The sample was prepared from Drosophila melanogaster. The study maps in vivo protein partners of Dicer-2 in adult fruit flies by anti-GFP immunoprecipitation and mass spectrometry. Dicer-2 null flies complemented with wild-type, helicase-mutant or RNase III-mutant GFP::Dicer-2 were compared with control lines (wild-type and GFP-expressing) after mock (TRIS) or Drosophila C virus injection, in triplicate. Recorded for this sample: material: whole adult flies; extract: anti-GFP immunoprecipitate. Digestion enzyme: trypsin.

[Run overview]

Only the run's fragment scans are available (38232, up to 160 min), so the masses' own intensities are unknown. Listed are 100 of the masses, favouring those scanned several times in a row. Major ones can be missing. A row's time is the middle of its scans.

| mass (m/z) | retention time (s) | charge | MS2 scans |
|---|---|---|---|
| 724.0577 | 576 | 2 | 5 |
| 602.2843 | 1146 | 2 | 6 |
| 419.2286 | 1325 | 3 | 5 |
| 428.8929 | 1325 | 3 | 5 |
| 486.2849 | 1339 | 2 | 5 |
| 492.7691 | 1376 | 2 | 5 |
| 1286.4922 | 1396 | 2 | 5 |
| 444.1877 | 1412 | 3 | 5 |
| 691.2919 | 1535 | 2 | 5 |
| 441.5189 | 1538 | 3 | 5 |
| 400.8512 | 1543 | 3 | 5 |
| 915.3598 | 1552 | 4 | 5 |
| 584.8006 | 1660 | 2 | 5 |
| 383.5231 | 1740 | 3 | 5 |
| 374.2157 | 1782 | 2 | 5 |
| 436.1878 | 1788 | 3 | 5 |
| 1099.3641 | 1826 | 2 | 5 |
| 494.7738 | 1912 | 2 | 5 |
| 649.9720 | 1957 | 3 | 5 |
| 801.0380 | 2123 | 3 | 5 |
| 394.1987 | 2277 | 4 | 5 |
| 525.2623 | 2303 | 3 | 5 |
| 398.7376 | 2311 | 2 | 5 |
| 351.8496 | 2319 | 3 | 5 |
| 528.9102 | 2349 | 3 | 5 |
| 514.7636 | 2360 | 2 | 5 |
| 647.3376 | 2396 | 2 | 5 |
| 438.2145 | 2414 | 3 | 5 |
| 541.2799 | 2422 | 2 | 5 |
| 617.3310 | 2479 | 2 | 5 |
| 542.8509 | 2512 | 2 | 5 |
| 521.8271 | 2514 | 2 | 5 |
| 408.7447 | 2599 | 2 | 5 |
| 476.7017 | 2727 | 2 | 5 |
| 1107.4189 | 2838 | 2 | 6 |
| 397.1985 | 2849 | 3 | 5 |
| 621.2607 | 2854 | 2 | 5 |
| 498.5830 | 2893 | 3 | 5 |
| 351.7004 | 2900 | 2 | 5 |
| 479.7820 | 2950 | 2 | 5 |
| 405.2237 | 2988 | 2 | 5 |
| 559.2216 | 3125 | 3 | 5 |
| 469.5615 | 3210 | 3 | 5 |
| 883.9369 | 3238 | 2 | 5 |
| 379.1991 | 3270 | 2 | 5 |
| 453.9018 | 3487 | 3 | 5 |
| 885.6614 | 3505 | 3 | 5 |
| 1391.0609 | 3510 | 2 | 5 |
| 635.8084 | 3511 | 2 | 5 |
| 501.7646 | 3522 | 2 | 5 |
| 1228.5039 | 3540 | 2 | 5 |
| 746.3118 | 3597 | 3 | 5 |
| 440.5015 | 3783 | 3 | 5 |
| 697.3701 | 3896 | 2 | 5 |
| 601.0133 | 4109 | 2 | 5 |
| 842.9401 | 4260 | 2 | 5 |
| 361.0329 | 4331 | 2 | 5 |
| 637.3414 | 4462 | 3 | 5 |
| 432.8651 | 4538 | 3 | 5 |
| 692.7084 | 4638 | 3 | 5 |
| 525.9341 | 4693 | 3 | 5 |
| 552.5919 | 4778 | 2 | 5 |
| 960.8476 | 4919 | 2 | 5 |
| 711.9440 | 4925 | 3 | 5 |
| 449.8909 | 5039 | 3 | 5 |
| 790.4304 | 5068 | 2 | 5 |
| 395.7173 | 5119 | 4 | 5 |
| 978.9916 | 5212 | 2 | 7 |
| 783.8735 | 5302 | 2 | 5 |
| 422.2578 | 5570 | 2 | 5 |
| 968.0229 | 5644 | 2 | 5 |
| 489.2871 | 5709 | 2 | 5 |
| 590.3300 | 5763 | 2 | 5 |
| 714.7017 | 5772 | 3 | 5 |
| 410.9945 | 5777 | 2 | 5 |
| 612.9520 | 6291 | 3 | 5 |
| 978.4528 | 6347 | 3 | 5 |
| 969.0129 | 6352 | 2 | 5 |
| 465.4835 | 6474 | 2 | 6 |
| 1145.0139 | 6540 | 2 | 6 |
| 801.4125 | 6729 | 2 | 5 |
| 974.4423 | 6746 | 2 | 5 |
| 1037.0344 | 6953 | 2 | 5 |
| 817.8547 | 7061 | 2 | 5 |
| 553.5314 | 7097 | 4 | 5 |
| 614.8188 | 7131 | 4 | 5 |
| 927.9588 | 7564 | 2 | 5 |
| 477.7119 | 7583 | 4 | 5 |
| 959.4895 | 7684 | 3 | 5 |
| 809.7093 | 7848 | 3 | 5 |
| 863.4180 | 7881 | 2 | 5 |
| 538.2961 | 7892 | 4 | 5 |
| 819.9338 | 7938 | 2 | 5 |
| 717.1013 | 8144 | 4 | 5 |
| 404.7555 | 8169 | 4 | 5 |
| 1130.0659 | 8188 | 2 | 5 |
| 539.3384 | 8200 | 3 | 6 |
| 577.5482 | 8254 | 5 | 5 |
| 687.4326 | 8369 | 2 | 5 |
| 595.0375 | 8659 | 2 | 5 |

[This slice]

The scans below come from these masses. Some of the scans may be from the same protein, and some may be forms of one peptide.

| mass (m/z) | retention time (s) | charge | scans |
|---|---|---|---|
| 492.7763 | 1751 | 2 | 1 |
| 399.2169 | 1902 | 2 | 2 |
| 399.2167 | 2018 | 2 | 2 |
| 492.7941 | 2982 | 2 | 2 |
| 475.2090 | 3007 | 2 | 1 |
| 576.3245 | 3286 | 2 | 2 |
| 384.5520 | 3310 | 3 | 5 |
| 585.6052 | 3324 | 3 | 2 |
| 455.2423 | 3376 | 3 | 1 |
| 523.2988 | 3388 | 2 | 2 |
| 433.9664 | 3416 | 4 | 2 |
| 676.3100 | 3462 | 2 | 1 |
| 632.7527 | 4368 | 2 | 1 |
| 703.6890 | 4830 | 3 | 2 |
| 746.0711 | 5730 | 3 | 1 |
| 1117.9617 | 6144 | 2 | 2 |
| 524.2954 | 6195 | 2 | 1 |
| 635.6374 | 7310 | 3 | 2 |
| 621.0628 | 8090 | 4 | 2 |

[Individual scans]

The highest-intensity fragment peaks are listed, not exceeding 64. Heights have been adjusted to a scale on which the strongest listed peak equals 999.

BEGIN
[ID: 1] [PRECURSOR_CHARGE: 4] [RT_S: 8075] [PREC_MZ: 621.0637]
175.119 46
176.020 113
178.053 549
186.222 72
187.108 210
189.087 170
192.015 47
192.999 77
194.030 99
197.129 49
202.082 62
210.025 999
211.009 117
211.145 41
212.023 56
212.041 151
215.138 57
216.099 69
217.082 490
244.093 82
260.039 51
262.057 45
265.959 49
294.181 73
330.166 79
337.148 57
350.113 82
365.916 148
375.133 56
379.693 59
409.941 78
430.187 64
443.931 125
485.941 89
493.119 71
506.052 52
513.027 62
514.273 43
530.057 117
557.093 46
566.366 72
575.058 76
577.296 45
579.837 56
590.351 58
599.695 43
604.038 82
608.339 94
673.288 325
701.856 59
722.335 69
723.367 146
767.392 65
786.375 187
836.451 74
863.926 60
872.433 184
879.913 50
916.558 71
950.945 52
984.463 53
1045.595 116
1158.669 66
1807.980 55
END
Ranking:
1. TREGNDLYNEMIEGGVISLKDK, good
From: ATP synthase subunit beta, mitochondrial (ATPsynbeta, Q05825)
Interpreted peaks: 187.11 = y3-NH3(2+), 337.15 = b6(2+), 579.84 = y11(2+), 590.35 = y5, 673.29 = b6, 786.38 = b7, 916.56 = y9, 1045.60 = y10, 1158.67 = y11

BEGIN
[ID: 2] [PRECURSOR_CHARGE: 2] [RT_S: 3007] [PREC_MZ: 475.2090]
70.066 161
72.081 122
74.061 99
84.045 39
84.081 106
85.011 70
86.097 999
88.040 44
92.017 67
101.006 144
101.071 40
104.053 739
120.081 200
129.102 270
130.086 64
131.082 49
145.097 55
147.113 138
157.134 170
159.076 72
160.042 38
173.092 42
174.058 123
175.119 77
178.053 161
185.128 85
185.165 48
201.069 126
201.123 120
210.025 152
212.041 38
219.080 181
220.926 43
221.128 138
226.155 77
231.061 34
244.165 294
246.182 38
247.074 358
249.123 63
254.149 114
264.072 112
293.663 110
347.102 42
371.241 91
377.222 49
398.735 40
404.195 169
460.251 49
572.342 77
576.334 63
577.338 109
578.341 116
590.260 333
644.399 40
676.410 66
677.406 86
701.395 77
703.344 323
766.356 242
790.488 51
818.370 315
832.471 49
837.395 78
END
Ranking:
1. MDLGEC[+57.0215]PK, firm
From: Putative RNA-binding protein Alsin2 (Alsin2, Q9VVI1)
Interpreted peaks: 70.07 = imm. P, 84.05 = imm. E-H2O, 84.08 = imm. K-NH3, 86.10 = imm. L/I, 88.04 = imm. D, 104.05 = imm. M, 129.10 = y1-H2O, 130.09 = y1-NH3, 147.11 = y1, 219.08 = a2, 226.16 = y2-H2O, 244.17 = y2, 247.07 = b2, 347.10 = int GEC[+57.0215], 404.20 = y3, 590.26 = y5, 703.34 = y6, 818.37 = y7

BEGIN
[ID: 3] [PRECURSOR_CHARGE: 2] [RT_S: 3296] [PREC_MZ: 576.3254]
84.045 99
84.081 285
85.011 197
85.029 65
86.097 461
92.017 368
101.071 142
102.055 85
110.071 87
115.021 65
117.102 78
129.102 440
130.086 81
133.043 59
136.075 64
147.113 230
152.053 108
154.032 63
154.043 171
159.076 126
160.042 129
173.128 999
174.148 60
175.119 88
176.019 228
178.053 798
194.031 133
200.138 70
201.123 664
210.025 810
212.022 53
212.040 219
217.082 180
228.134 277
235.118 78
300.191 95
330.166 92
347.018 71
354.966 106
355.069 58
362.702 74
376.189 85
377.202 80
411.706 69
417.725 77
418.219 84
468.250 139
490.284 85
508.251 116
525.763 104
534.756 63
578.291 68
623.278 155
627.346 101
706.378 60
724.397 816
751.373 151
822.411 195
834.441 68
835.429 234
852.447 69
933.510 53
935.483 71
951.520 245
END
Ranking:
1. SIVQPHLTEK, firm
From: Protein salivary glands marred (sigmar, Q7KVH9)
Interpreted peaks: 84.05 = imm. E-H2O, 84.08 = imm. K-NH3, 86.10 = imm. L/I, 101.07 = imm. Q, 102.06 = imm. E, 110.07 = imm. H, 129.10 = y1-H2O, 130.09 = y1-NH3, 147.11 = y1, 173.13 = a2, 201.12 = b2, 300.19 = b3, 362.70 = y6(2+), 377.20 = y3, 417.73 = y7-H2O(2+), 418.22 = y7-NH3(2+), 490.28 = y4, 578.29 = int PHLTE, 627.35 = y5, 724.40 = y6, 834.44 = y7-H2O, 835.43 = y7-NH3, 852.45 = y7, 933.51 = y8-H2O, 951.52 = y8
Probable co-eluting peptide: TDLAKDEFGR, charge 2, m/z 576.29; its peaks: 175.12 = y1, 217.08 = b2, 330.17 = b3, 508.25 = y4, 623.28 = y5, 751.37 = y6, 822.41 = y7

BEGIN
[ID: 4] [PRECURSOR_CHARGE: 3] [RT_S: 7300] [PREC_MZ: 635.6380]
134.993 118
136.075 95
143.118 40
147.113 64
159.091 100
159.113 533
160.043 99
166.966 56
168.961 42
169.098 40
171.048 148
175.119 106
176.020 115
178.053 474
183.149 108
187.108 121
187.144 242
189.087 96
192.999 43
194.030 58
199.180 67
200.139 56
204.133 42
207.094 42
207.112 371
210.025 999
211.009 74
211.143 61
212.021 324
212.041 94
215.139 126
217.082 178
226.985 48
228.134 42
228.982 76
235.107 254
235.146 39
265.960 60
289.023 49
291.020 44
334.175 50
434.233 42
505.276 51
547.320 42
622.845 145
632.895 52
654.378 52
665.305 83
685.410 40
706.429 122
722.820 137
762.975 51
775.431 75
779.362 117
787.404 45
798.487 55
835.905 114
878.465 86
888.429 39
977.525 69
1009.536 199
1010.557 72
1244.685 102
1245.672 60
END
Ranking:
1. SFLLDC[+57.0215]C[+57.0215]PHDILASTR, firm
From: Putative RNA-binding protein Alsin2 (Alsin2, Q9VVI1)
Interpreted peaks: 175.12 = y1, 207.11 = a2, 235.11 = b2, 434.23 = y4, 505.28 = y9(2+), 547.32 = y5, 665.31 = y11(2+), 722.82 = y12(2+), 775.43 = y7, 779.36 = y13(2+), 835.91 = y14(2+), 1009.54 = y9

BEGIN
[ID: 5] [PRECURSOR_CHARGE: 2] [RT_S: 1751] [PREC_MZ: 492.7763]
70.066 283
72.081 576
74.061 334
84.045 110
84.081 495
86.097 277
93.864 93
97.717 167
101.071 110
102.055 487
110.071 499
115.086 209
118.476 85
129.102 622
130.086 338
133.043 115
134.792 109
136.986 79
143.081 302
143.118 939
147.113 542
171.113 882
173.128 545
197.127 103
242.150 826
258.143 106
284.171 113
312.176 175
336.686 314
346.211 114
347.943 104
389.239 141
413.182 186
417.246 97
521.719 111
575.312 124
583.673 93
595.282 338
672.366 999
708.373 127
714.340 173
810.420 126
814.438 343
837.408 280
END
Ranking:
1. AVAAPSAAQAK, firm
From: Adenylyl cyclase-associated protein (capt, Q9VPX6)
Interpreted peaks: 70.07 = imm. P, 72.08 = imm. V, 84.05 = imm. Q-NH3, 84.08 = imm. K-NH3, 101.07 = imm. Q, 115.09 = int AA-CO, 129.10 = y1-H2O, 130.09 = y1-NH3, 143.08 = int AA, 143.12 = a2, 147.11 = y1, 171.11 = b2, 242.15 = b3, 336.69 = y7(2+), 346.21 = y3, 417.25 = y4, 575.31 = y6, 672.37 = y7, 814.44 = y9

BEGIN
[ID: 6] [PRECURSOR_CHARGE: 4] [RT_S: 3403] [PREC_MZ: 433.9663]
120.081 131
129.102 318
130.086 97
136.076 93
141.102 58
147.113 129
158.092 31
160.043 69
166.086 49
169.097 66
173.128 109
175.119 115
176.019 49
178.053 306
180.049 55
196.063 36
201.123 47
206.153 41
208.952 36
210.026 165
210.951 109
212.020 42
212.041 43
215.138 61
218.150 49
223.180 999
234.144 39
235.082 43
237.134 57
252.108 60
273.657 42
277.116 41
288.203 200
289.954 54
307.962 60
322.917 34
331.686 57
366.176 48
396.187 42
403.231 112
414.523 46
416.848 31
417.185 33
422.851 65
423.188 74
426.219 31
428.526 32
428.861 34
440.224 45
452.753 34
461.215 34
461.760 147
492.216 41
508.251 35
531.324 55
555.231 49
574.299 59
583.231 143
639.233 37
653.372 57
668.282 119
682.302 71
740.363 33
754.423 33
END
Ranking:
1. VHEGC[+57.0215]VEPATHNALAK, firm
From: Clathrin heavy chain (Chc, P29742)
Interpreted peaks: 129.10 = y1-H2O, 130.09 = y1-NH3, 147.11 = y1, 201.12 = y2-NH3, 218.15 = y2, 237.13 = b2, 366.18 = b3, 452.75 = y9-H2O(2+), 461.76 = y9(2+), 555.23 = a5, 583.23 = b5, 653.37 = y6, 682.30 = b6, 754.42 = y7

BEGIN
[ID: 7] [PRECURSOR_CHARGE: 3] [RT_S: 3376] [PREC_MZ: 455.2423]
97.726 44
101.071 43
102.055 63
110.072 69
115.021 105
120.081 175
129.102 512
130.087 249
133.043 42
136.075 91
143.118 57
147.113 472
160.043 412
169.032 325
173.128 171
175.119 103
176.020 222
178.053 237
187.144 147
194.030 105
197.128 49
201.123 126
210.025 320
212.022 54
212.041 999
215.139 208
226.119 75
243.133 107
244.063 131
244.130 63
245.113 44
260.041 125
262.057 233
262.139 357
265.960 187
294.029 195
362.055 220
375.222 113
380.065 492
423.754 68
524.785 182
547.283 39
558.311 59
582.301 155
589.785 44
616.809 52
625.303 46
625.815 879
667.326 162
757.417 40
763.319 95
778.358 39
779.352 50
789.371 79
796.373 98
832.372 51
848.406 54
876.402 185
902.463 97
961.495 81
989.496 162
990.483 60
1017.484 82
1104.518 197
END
Ranking:
1. ISDSDRTTILDK, firm
From: Heat shock 70 kDa protein cognate 4 (Hsc70-4, P11147)
Interpreted peaks: 129.10 = y1-H2O, 130.09 = y1-NH3, 147.11 = y1, 173.13 = a2, 201.12 = b2, 244.13 = y2-H2O, 245.11 = y2-NH3, 262.14 = y2, 375.22 = y3, 423.75 = y7(2+), 524.79 = y9(2+), 582.30 = y10(2+), 616.81 = y11-H2O(2+), 625.82 = y11(2+), 848.41 = a8, 876.40 = b8, 961.50 = a9, 989.50 = b9

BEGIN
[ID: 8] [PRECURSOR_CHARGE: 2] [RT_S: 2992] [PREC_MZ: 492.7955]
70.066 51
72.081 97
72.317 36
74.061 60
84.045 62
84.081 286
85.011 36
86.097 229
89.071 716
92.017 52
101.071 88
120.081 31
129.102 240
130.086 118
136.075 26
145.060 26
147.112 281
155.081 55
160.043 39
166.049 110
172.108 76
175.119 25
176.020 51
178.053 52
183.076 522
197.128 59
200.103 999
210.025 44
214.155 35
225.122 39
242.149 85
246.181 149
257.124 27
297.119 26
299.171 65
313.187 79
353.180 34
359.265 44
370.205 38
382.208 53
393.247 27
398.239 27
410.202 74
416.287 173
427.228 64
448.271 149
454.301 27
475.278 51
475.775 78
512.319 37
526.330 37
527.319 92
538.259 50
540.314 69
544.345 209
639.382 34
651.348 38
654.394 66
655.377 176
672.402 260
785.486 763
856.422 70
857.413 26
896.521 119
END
Ranking:
1. AQLQQGLVK, firm
From: Clathrin heavy chain (Chc, P29742)
Interpreted peaks: 72.08 = imm. V, 84.05 = imm. Q-NH3, 84.08 = imm. K-NH3, 86.10 = imm. L/I, 101.07 = imm. Q, 129.10 = y1-H2O, 130.09 = y1-NH3, 147.11 = y1, 172.11 = a2, 183.08 = b2-NH3, 200.10 = b2, 214.16 = int QL-CO, 242.15 = int QL, 246.18 = y2, 257.12 = int QQ, 299.17 = int QGL, 313.19 = b3, 359.27 = y3, 370.21 = int QLQ, 393.25 = y7(2+), 398.24 = int QGLV, 416.29 = y4, 427.23 = int LQQG, 527.32 = y5-NH3, 544.35 = y5, 655.38 = y6-NH3, 672.40 = y6, 785.49 = y7, 896.52 = y8-NH3

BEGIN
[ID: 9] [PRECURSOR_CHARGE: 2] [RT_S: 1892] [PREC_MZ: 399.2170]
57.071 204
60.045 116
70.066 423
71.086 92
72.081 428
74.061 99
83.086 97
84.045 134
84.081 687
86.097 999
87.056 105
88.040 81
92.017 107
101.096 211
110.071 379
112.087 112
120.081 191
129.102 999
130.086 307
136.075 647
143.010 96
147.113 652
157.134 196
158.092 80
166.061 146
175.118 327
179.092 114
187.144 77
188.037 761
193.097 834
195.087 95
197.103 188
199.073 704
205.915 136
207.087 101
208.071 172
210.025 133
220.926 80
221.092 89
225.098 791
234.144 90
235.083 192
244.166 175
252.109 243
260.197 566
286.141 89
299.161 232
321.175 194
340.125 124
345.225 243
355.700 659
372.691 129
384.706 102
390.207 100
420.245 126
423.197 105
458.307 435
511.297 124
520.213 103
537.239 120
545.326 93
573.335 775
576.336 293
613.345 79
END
Ranking:
1. SHDIGLR, firm
From: Protein salivary glands marred (sigmar, Q7KVH9)
Interpreted peaks: 60.05 = a1, 86.10 = imm. L/I, 88.04 = imm. D, 110.07 = imm. H, 112.09 = imm. R-NH3, 158.09 = y1-NH3, 175.12 = y1, 197.10 = a2, 207.09 = b2-H2O, 225.10 = b2, 286.14 = int DIG, 340.13 = b3, 345.23 = y3, 355.70 = y6(2+), 390.21 = prec-H2O(2+), 423.20 = int HDIG, 458.31 = y4, 573.34 = y5

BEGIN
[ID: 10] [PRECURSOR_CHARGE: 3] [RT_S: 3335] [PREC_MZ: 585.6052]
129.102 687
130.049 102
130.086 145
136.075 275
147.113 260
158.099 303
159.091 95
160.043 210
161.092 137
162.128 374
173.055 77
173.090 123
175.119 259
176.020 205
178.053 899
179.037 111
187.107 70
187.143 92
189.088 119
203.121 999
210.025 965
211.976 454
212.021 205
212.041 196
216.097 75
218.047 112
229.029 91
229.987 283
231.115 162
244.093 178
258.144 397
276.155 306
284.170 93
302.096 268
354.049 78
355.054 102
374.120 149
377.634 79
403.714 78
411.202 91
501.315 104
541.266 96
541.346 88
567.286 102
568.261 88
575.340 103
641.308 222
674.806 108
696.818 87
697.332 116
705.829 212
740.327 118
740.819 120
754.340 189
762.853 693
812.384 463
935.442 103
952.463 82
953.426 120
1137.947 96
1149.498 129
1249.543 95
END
Ranking:
1. MVNEAEKYRNEDEK, firm
From: Heat shock 70 kDa protein cognate 4 (Hsc70-4, P11147)
Interpreted peaks: 129.10 = y1-H2O, 130.09 = y1-NH3, 136.08 = imm. Y, 147.11 = y1, 203.12 = a2, 231.12 = b2, 258.14 = y2-H2O, 276.16 = y2, 374.12 = int EDE, 541.27 = y8(2+), 641.31 = y10(2+), 696.82 = y11-H2O(2+), 705.83 = y11(2+), 740.33 = b12(2+), 754.34 = y12-NH3(2+), 762.85 = y12(2+), 812.38 = y13(2+), 953.43 = y7

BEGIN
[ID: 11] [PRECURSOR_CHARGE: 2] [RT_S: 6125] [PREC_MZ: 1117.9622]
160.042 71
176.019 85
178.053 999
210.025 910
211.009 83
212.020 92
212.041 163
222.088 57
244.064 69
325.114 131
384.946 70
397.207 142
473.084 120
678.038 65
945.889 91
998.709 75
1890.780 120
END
Ranking: unknown

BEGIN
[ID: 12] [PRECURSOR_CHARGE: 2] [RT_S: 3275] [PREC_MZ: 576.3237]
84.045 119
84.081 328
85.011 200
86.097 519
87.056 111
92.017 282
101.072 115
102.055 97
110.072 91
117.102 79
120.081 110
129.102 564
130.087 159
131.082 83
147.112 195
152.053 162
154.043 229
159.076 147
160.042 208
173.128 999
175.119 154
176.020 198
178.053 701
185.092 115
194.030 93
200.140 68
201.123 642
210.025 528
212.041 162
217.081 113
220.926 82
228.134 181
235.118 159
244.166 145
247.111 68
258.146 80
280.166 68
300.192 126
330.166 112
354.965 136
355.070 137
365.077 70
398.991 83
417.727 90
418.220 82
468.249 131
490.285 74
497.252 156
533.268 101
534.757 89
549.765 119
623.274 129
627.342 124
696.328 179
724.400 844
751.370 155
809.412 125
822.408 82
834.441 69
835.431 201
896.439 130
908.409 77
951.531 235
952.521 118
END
Same precursor as scan 3 and at about the same time. Recurring here: that scan's b2, b3, y1, y4, y5, y6 and y8.
Ranking:
1. SIVQPHLTEK, firm
From: Protein salivary glands marred (sigmar, Q7KVH9)
Interpreted peaks: 84.05 = imm. E-H2O, 84.08 = imm. K-NH3, 86.10 = imm. L/I, 101.07 = imm. Q, 102.06 = imm. E, 110.07 = imm. H, 129.10 = y1-H2O, 130.09 = y1-NH3, 147.11 = y1, 173.13 = a2, 201.12 = b2, 258.15 = y2-H2O, 300.19 = b3, 417.73 = y7-H2O(2+), 418.22 = y7-NH3(2+), 490.29 = y4, 627.34 = y5, 724.40 = y6, 834.44 = y7-H2O, 835.43 = y7-NH3, 951.53 = y8
Probable co-eluting peptide: TDLAKDEFGR, charge 2, m/z 576.29; its peaks: 175.12 = y1, 217.08 = b2, 330.17 = b3, 623.27 = y5, 751.37 = y6, 822.41 = y7

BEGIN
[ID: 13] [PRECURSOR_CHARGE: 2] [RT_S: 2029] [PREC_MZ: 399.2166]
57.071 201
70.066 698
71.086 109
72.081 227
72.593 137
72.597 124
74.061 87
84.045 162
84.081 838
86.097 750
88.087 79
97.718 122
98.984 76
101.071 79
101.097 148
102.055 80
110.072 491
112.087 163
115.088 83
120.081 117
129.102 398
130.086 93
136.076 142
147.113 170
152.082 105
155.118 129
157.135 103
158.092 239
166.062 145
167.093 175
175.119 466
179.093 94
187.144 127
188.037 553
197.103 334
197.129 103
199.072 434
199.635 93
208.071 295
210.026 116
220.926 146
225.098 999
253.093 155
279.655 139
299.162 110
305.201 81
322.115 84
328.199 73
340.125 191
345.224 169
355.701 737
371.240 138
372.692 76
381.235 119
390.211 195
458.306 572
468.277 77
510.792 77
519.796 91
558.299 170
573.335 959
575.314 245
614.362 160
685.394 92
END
Same precursor as scan 9, but 2 min later. The peaks in common include that scan's b2, b3, y1, y3, y4, y5 and y6(2+).
Ranking:
1. SHDIGLR, firm
From: Protein salivary glands marred (sigmar, Q7KVH9)
Interpreted peaks: 86.10 = imm. L/I, 110.07 = imm. H, 112.09 = imm. R-NH3, 158.09 = y1-NH3, 175.12 = y1, 197.10 = a2, 225.10 = b2, 253.09 = int HD, 322.12 = b3-H2O, 328.20 = y3-NH3, 340.13 = b3, 345.22 = y3, 355.70 = y6(2+), 390.21 = prec-H2O(2+), 458.31 = y4, 573.34 = y5

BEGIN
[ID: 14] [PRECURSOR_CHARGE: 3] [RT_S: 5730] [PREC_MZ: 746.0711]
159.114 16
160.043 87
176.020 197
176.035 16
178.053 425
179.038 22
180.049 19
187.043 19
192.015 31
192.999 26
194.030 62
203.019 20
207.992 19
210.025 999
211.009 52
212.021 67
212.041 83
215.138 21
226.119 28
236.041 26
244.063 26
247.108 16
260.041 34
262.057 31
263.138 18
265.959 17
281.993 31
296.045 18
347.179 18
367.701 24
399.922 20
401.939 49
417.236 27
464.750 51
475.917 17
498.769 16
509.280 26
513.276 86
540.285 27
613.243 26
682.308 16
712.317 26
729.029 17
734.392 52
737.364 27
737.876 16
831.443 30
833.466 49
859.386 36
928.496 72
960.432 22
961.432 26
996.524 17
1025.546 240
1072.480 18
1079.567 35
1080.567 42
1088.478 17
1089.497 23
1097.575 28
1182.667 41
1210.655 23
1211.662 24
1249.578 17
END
Ranking: unknown

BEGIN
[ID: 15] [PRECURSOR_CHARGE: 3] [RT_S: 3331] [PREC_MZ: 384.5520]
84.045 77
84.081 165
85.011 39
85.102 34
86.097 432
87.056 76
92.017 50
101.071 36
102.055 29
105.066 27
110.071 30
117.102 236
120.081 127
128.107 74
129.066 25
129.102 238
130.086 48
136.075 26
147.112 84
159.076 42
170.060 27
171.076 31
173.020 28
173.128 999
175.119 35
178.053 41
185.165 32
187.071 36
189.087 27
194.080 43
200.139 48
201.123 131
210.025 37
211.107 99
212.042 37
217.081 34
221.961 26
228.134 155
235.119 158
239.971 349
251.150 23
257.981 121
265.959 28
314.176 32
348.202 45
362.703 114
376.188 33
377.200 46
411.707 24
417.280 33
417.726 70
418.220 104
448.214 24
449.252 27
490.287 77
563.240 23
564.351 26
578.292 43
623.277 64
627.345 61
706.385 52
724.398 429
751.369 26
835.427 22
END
Same neutral mass as scan 12, in a different charge state. Shared peaks include that scan's b2, y1, y4, y5 and y6.
Ranking:
1. SIVQPHLTEK, firm
From: Protein salivary glands marred (sigmar, Q7KVH9)
Interpreted peaks: 84.05 = imm. E-H2O, 84.08 = imm. K-NH3, 86.10 = imm. L/I, 101.07 = imm. Q, 102.06 = imm. E, 110.07 = imm. H, 129.10 = y1-H2O, 130.09 = y1-NH3, 147.11 = y1, 173.13 = a2, 200.14 = int VQ-CO, 201.12 = b2, 228.13 = int VQ, 235.12 = int PH, 251.15 = int HL, 314.18 = y5(2+), 348.20 = int PHL, 362.70 = y6(2+), 377.20 = y3, 417.73 = y7-H2O(2+), 418.22 = y7-NH3(2+), 449.25 = int PHLT, 490.29 = y4, 578.29 = int PHLTE, 627.35 = y5, 706.39 = y6-H2O, 724.40 = y6, 835.43 = y7-NH3

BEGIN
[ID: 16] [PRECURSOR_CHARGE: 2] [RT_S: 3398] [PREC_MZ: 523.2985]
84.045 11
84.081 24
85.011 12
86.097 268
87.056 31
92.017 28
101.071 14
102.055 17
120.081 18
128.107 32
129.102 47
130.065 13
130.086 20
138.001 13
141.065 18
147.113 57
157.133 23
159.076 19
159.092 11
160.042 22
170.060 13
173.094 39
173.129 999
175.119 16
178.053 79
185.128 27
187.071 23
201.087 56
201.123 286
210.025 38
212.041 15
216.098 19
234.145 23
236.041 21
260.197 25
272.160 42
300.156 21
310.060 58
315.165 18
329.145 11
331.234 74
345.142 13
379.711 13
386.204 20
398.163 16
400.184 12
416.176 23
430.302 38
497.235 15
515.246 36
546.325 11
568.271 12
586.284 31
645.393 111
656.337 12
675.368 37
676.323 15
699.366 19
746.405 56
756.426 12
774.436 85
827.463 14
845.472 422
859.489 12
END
Ranking:
1. SIAESQVALK, firm
From: Protein salivary glands marred (sigmar, Q7KVH9)
Interpreted peaks: 84.05 = imm. E-H2O, 84.08 = imm. K-NH3, 86.10 = imm. L/I, 101.07 = imm. Q, 102.06 = imm. E, 129.10 = y1-H2O, 130.09 = y1-NH3, 147.11 = y1, 157.13 = int IA-CO, 173.13 = a2, 185.13 = int IA, 201.09 = int AE, 201.12 = b2, 216.10 = int SQ, 260.20 = y2, 272.16 = b3, 315.17 = int SQV, 331.23 = y3, 345.14 = int ESQ, 386.20 = int SQVA, 416.18 = int AESQ, 430.30 = y4, 645.39 = y6, 756.43 = y7-H2O, 774.44 = y7, 827.46 = y8-H2O, 845.47 = y8

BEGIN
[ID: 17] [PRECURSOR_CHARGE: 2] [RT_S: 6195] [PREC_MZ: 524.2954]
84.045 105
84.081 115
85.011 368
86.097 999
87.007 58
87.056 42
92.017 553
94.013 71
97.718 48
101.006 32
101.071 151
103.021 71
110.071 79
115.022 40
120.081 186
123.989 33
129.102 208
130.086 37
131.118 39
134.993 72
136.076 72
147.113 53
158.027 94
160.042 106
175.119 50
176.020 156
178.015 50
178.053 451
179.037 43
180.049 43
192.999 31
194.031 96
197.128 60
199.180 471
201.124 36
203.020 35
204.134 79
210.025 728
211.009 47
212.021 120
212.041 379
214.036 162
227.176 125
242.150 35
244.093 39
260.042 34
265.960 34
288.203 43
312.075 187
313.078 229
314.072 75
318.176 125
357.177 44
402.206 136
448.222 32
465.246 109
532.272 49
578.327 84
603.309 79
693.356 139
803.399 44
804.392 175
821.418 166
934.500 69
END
Ranking:
1. LLQDLFNGK, firm
From: Heat shock 70 kDa protein cognate 4 (Hsc70-4, P11147)
Interpreted peaks: 84.05 = imm. Q-NH3, 84.08 = imm. K-NH3, 86.10 = imm. L/I, 87.06 = imm. N, 101.07 = imm. Q, 120.08 = imm. F, 129.10 = y1-H2O, 130.09 = y1-NH3, 147.11 = y1, 199.18 = a2, 204.13 = y2, 227.18 = b2, 318.18 = y3, 357.18 = int LQD, 402.21 = y7-H2O(2+), 448.22 = y4-NH3, 465.25 = y4, 578.33 = y5, 693.36 = y6, 803.40 = y7-H2O, 804.39 = y7-NH3, 821.42 = y7, 934.50 = y8

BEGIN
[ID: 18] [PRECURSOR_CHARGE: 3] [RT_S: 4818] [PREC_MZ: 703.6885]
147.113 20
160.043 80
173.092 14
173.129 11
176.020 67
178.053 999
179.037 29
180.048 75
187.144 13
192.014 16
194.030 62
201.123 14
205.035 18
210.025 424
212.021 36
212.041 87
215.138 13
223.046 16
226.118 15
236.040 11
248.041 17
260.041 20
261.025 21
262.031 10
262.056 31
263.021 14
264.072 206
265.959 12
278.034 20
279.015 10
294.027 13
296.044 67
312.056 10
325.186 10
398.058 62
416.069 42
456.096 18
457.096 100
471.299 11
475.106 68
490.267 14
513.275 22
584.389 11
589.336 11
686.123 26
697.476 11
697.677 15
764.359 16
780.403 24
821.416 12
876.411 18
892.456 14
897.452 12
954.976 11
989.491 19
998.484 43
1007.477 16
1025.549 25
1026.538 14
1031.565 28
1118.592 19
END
Against scan 7, this peptide measures about 745.34 Da heavier. Recurring here: that scan's b2, b8, b9 and y1. Moved by the same mass, divided by the ion's charge: that scan's y2 to 1007.48 (y8 here), y9(2+) to 897.45 (y15(2+) here), y10(2+) to 954.98 (y16(2+) here), y11(2+) to 998.48 (y17(2+) here).
Ranking:
1. ISDSDRTTILDKC[+57.0215]NETIK, good
From: Heat shock 70 kDa protein cognate 4 (Hsc70-4, P11147)
Interpreted peaks: 147.11 = y1, 173.13 = a2, 201.12 = b2, 697.68 = prec-H2O(3+), 764.36 = y6, 876.41 = b8, 892.46 = y7, 897.45 = y15(2+), 954.98 = y16(2+), 989.49 = b9, 998.48 = y17(2+), 1007.48 = y8

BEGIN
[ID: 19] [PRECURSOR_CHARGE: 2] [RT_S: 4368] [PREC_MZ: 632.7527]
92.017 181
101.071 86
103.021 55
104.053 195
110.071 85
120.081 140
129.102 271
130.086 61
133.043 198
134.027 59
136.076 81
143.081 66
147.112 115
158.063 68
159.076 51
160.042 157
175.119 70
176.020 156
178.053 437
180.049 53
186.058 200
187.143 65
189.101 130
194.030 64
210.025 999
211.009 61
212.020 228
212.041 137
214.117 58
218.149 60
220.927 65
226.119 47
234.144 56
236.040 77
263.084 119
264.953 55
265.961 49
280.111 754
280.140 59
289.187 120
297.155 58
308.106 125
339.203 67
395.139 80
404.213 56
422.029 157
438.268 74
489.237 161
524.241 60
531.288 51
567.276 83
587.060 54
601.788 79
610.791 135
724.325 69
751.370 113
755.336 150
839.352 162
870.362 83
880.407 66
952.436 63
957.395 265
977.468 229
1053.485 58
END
Ranking:
1. C[+57.0215]FSDGMYDAAK, firm
From: Clathrin heavy chain (Chc, P29742)
Interpreted peaks: 104.05 = imm. M, 120.08 = imm. F, 129.10 = y1-H2O, 130.09 = y1-NH3, 133.04 = a1, 136.08 = imm. Y, 147.11 = y1, 218.15 = y2, 280.11 = a2, 289.19 = y3, 308.11 = b2, 395.14 = b3, 404.21 = y4, 567.28 = y5, 755.34 = y7, 870.36 = y8, 957.40 = y9

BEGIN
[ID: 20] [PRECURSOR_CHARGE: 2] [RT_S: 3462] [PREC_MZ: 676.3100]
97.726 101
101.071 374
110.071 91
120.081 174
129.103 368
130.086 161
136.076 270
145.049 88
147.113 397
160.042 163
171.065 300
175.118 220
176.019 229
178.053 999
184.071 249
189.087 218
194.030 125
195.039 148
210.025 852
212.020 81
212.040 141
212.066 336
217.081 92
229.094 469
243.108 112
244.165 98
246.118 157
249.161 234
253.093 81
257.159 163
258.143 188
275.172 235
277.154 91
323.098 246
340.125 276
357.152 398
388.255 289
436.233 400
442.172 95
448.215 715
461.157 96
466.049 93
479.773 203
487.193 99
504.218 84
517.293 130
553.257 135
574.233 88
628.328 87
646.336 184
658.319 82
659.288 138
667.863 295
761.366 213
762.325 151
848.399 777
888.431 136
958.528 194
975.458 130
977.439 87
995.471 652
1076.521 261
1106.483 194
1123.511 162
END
Ranking:
1. NNQFSDEELQK, firm
From: Protein salivary glands marred (sigmar, Q7KVH9)
Interpreted peaks: 101.07 = imm. Q, 120.08 = imm. F, 129.10 = y1-H2O, 130.09 = y1-NH3, 147.11 = y1, 212.07 = b2-NH3, 229.09 = b2, 257.16 = y2-H2O, 258.14 = y2-NH3, 275.17 = y2, 340.13 = b3-NH3, 357.15 = b3, 388.26 = y3, 487.19 = b4-NH3, 504.22 = b4, 517.29 = y4, 553.26 = y9-H2O(2+), 574.23 = b5-NH3, 628.33 = y5-H2O, 646.34 = y5, 761.37 = y6, 848.40 = y7, 995.47 = y8, 1106.48 = y9-NH3, 1123.51 = y9

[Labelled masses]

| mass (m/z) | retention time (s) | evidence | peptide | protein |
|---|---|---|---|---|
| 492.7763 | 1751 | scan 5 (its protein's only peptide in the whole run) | AVAAPSAAQAK | capt (rests on one peptide) |
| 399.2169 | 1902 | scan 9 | SHDIGLR | sigmar |
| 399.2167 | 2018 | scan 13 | SHDIGLR | sigmar |
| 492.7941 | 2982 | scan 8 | AQLQQGLVK | Chc |
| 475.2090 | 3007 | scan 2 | MDLGEC[+57.0215]PK | Alsin2 |
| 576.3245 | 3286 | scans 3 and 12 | SIVQPHLTEK | sigmar |
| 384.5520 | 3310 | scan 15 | SIVQPHLTEK | sigmar |
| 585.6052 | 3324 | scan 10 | MVNEAEKYRNEDEK | Hsc70-4 |
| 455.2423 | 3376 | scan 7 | ISDSDRTTILDK | Hsc70-4 |
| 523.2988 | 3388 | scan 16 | SIAESQVALK | sigmar |
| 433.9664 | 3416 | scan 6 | VHEGC[+57.0215]VEPATHNALAK | Chc |
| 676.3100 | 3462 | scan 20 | NNQFSDEELQK | sigmar |
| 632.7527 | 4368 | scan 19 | C[+57.0215]FSDGMYDAAK | Chc |
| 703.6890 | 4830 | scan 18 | ISDSDRTTILDKC[+57.0215]NETIK | Hsc70-4 |
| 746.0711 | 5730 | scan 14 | not assigned | - |
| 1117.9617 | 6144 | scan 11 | not assigned | - |
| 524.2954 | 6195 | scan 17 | LLQDLFNGK | Hsc70-4 |
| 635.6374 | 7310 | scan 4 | SFLLDC[+57.0215]C[+57.0215]PHDILASTR | Alsin2 |
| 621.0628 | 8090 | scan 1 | TREGNDLYNEMIEGGVISLKDK | ATPsynbeta |

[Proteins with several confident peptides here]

- Scans 2 and 4: 2 peptides of Putative RNA-binding protein Alsin2 (Alsin2, Q9VVI1). These scans cover residues 43-66 of its 420 residues.
- Scans 3, 9, 12, 13, 15, 16 and 20: 4 peptides of Protein salivary glands marred (sigmar, Q7KVH9). These scans cover residues 8-14, 78-88 and 121-140 of its 188 residues.
- Scans 6, 8 and 19: 3 peptides of Clathrin heavy chain (Chc, P29742). These scans cover residues 867-882, 1115-1123 and 1206-1216 of its 1678 residues.
- Scans 7, 10, 17 and 18: 4 peptides of Heat shock 70 kDa protein cognate 4 (Hsc70-4, P11147). These scans cover residues 349-357, 518-531 and 562-579 of its 651 residues.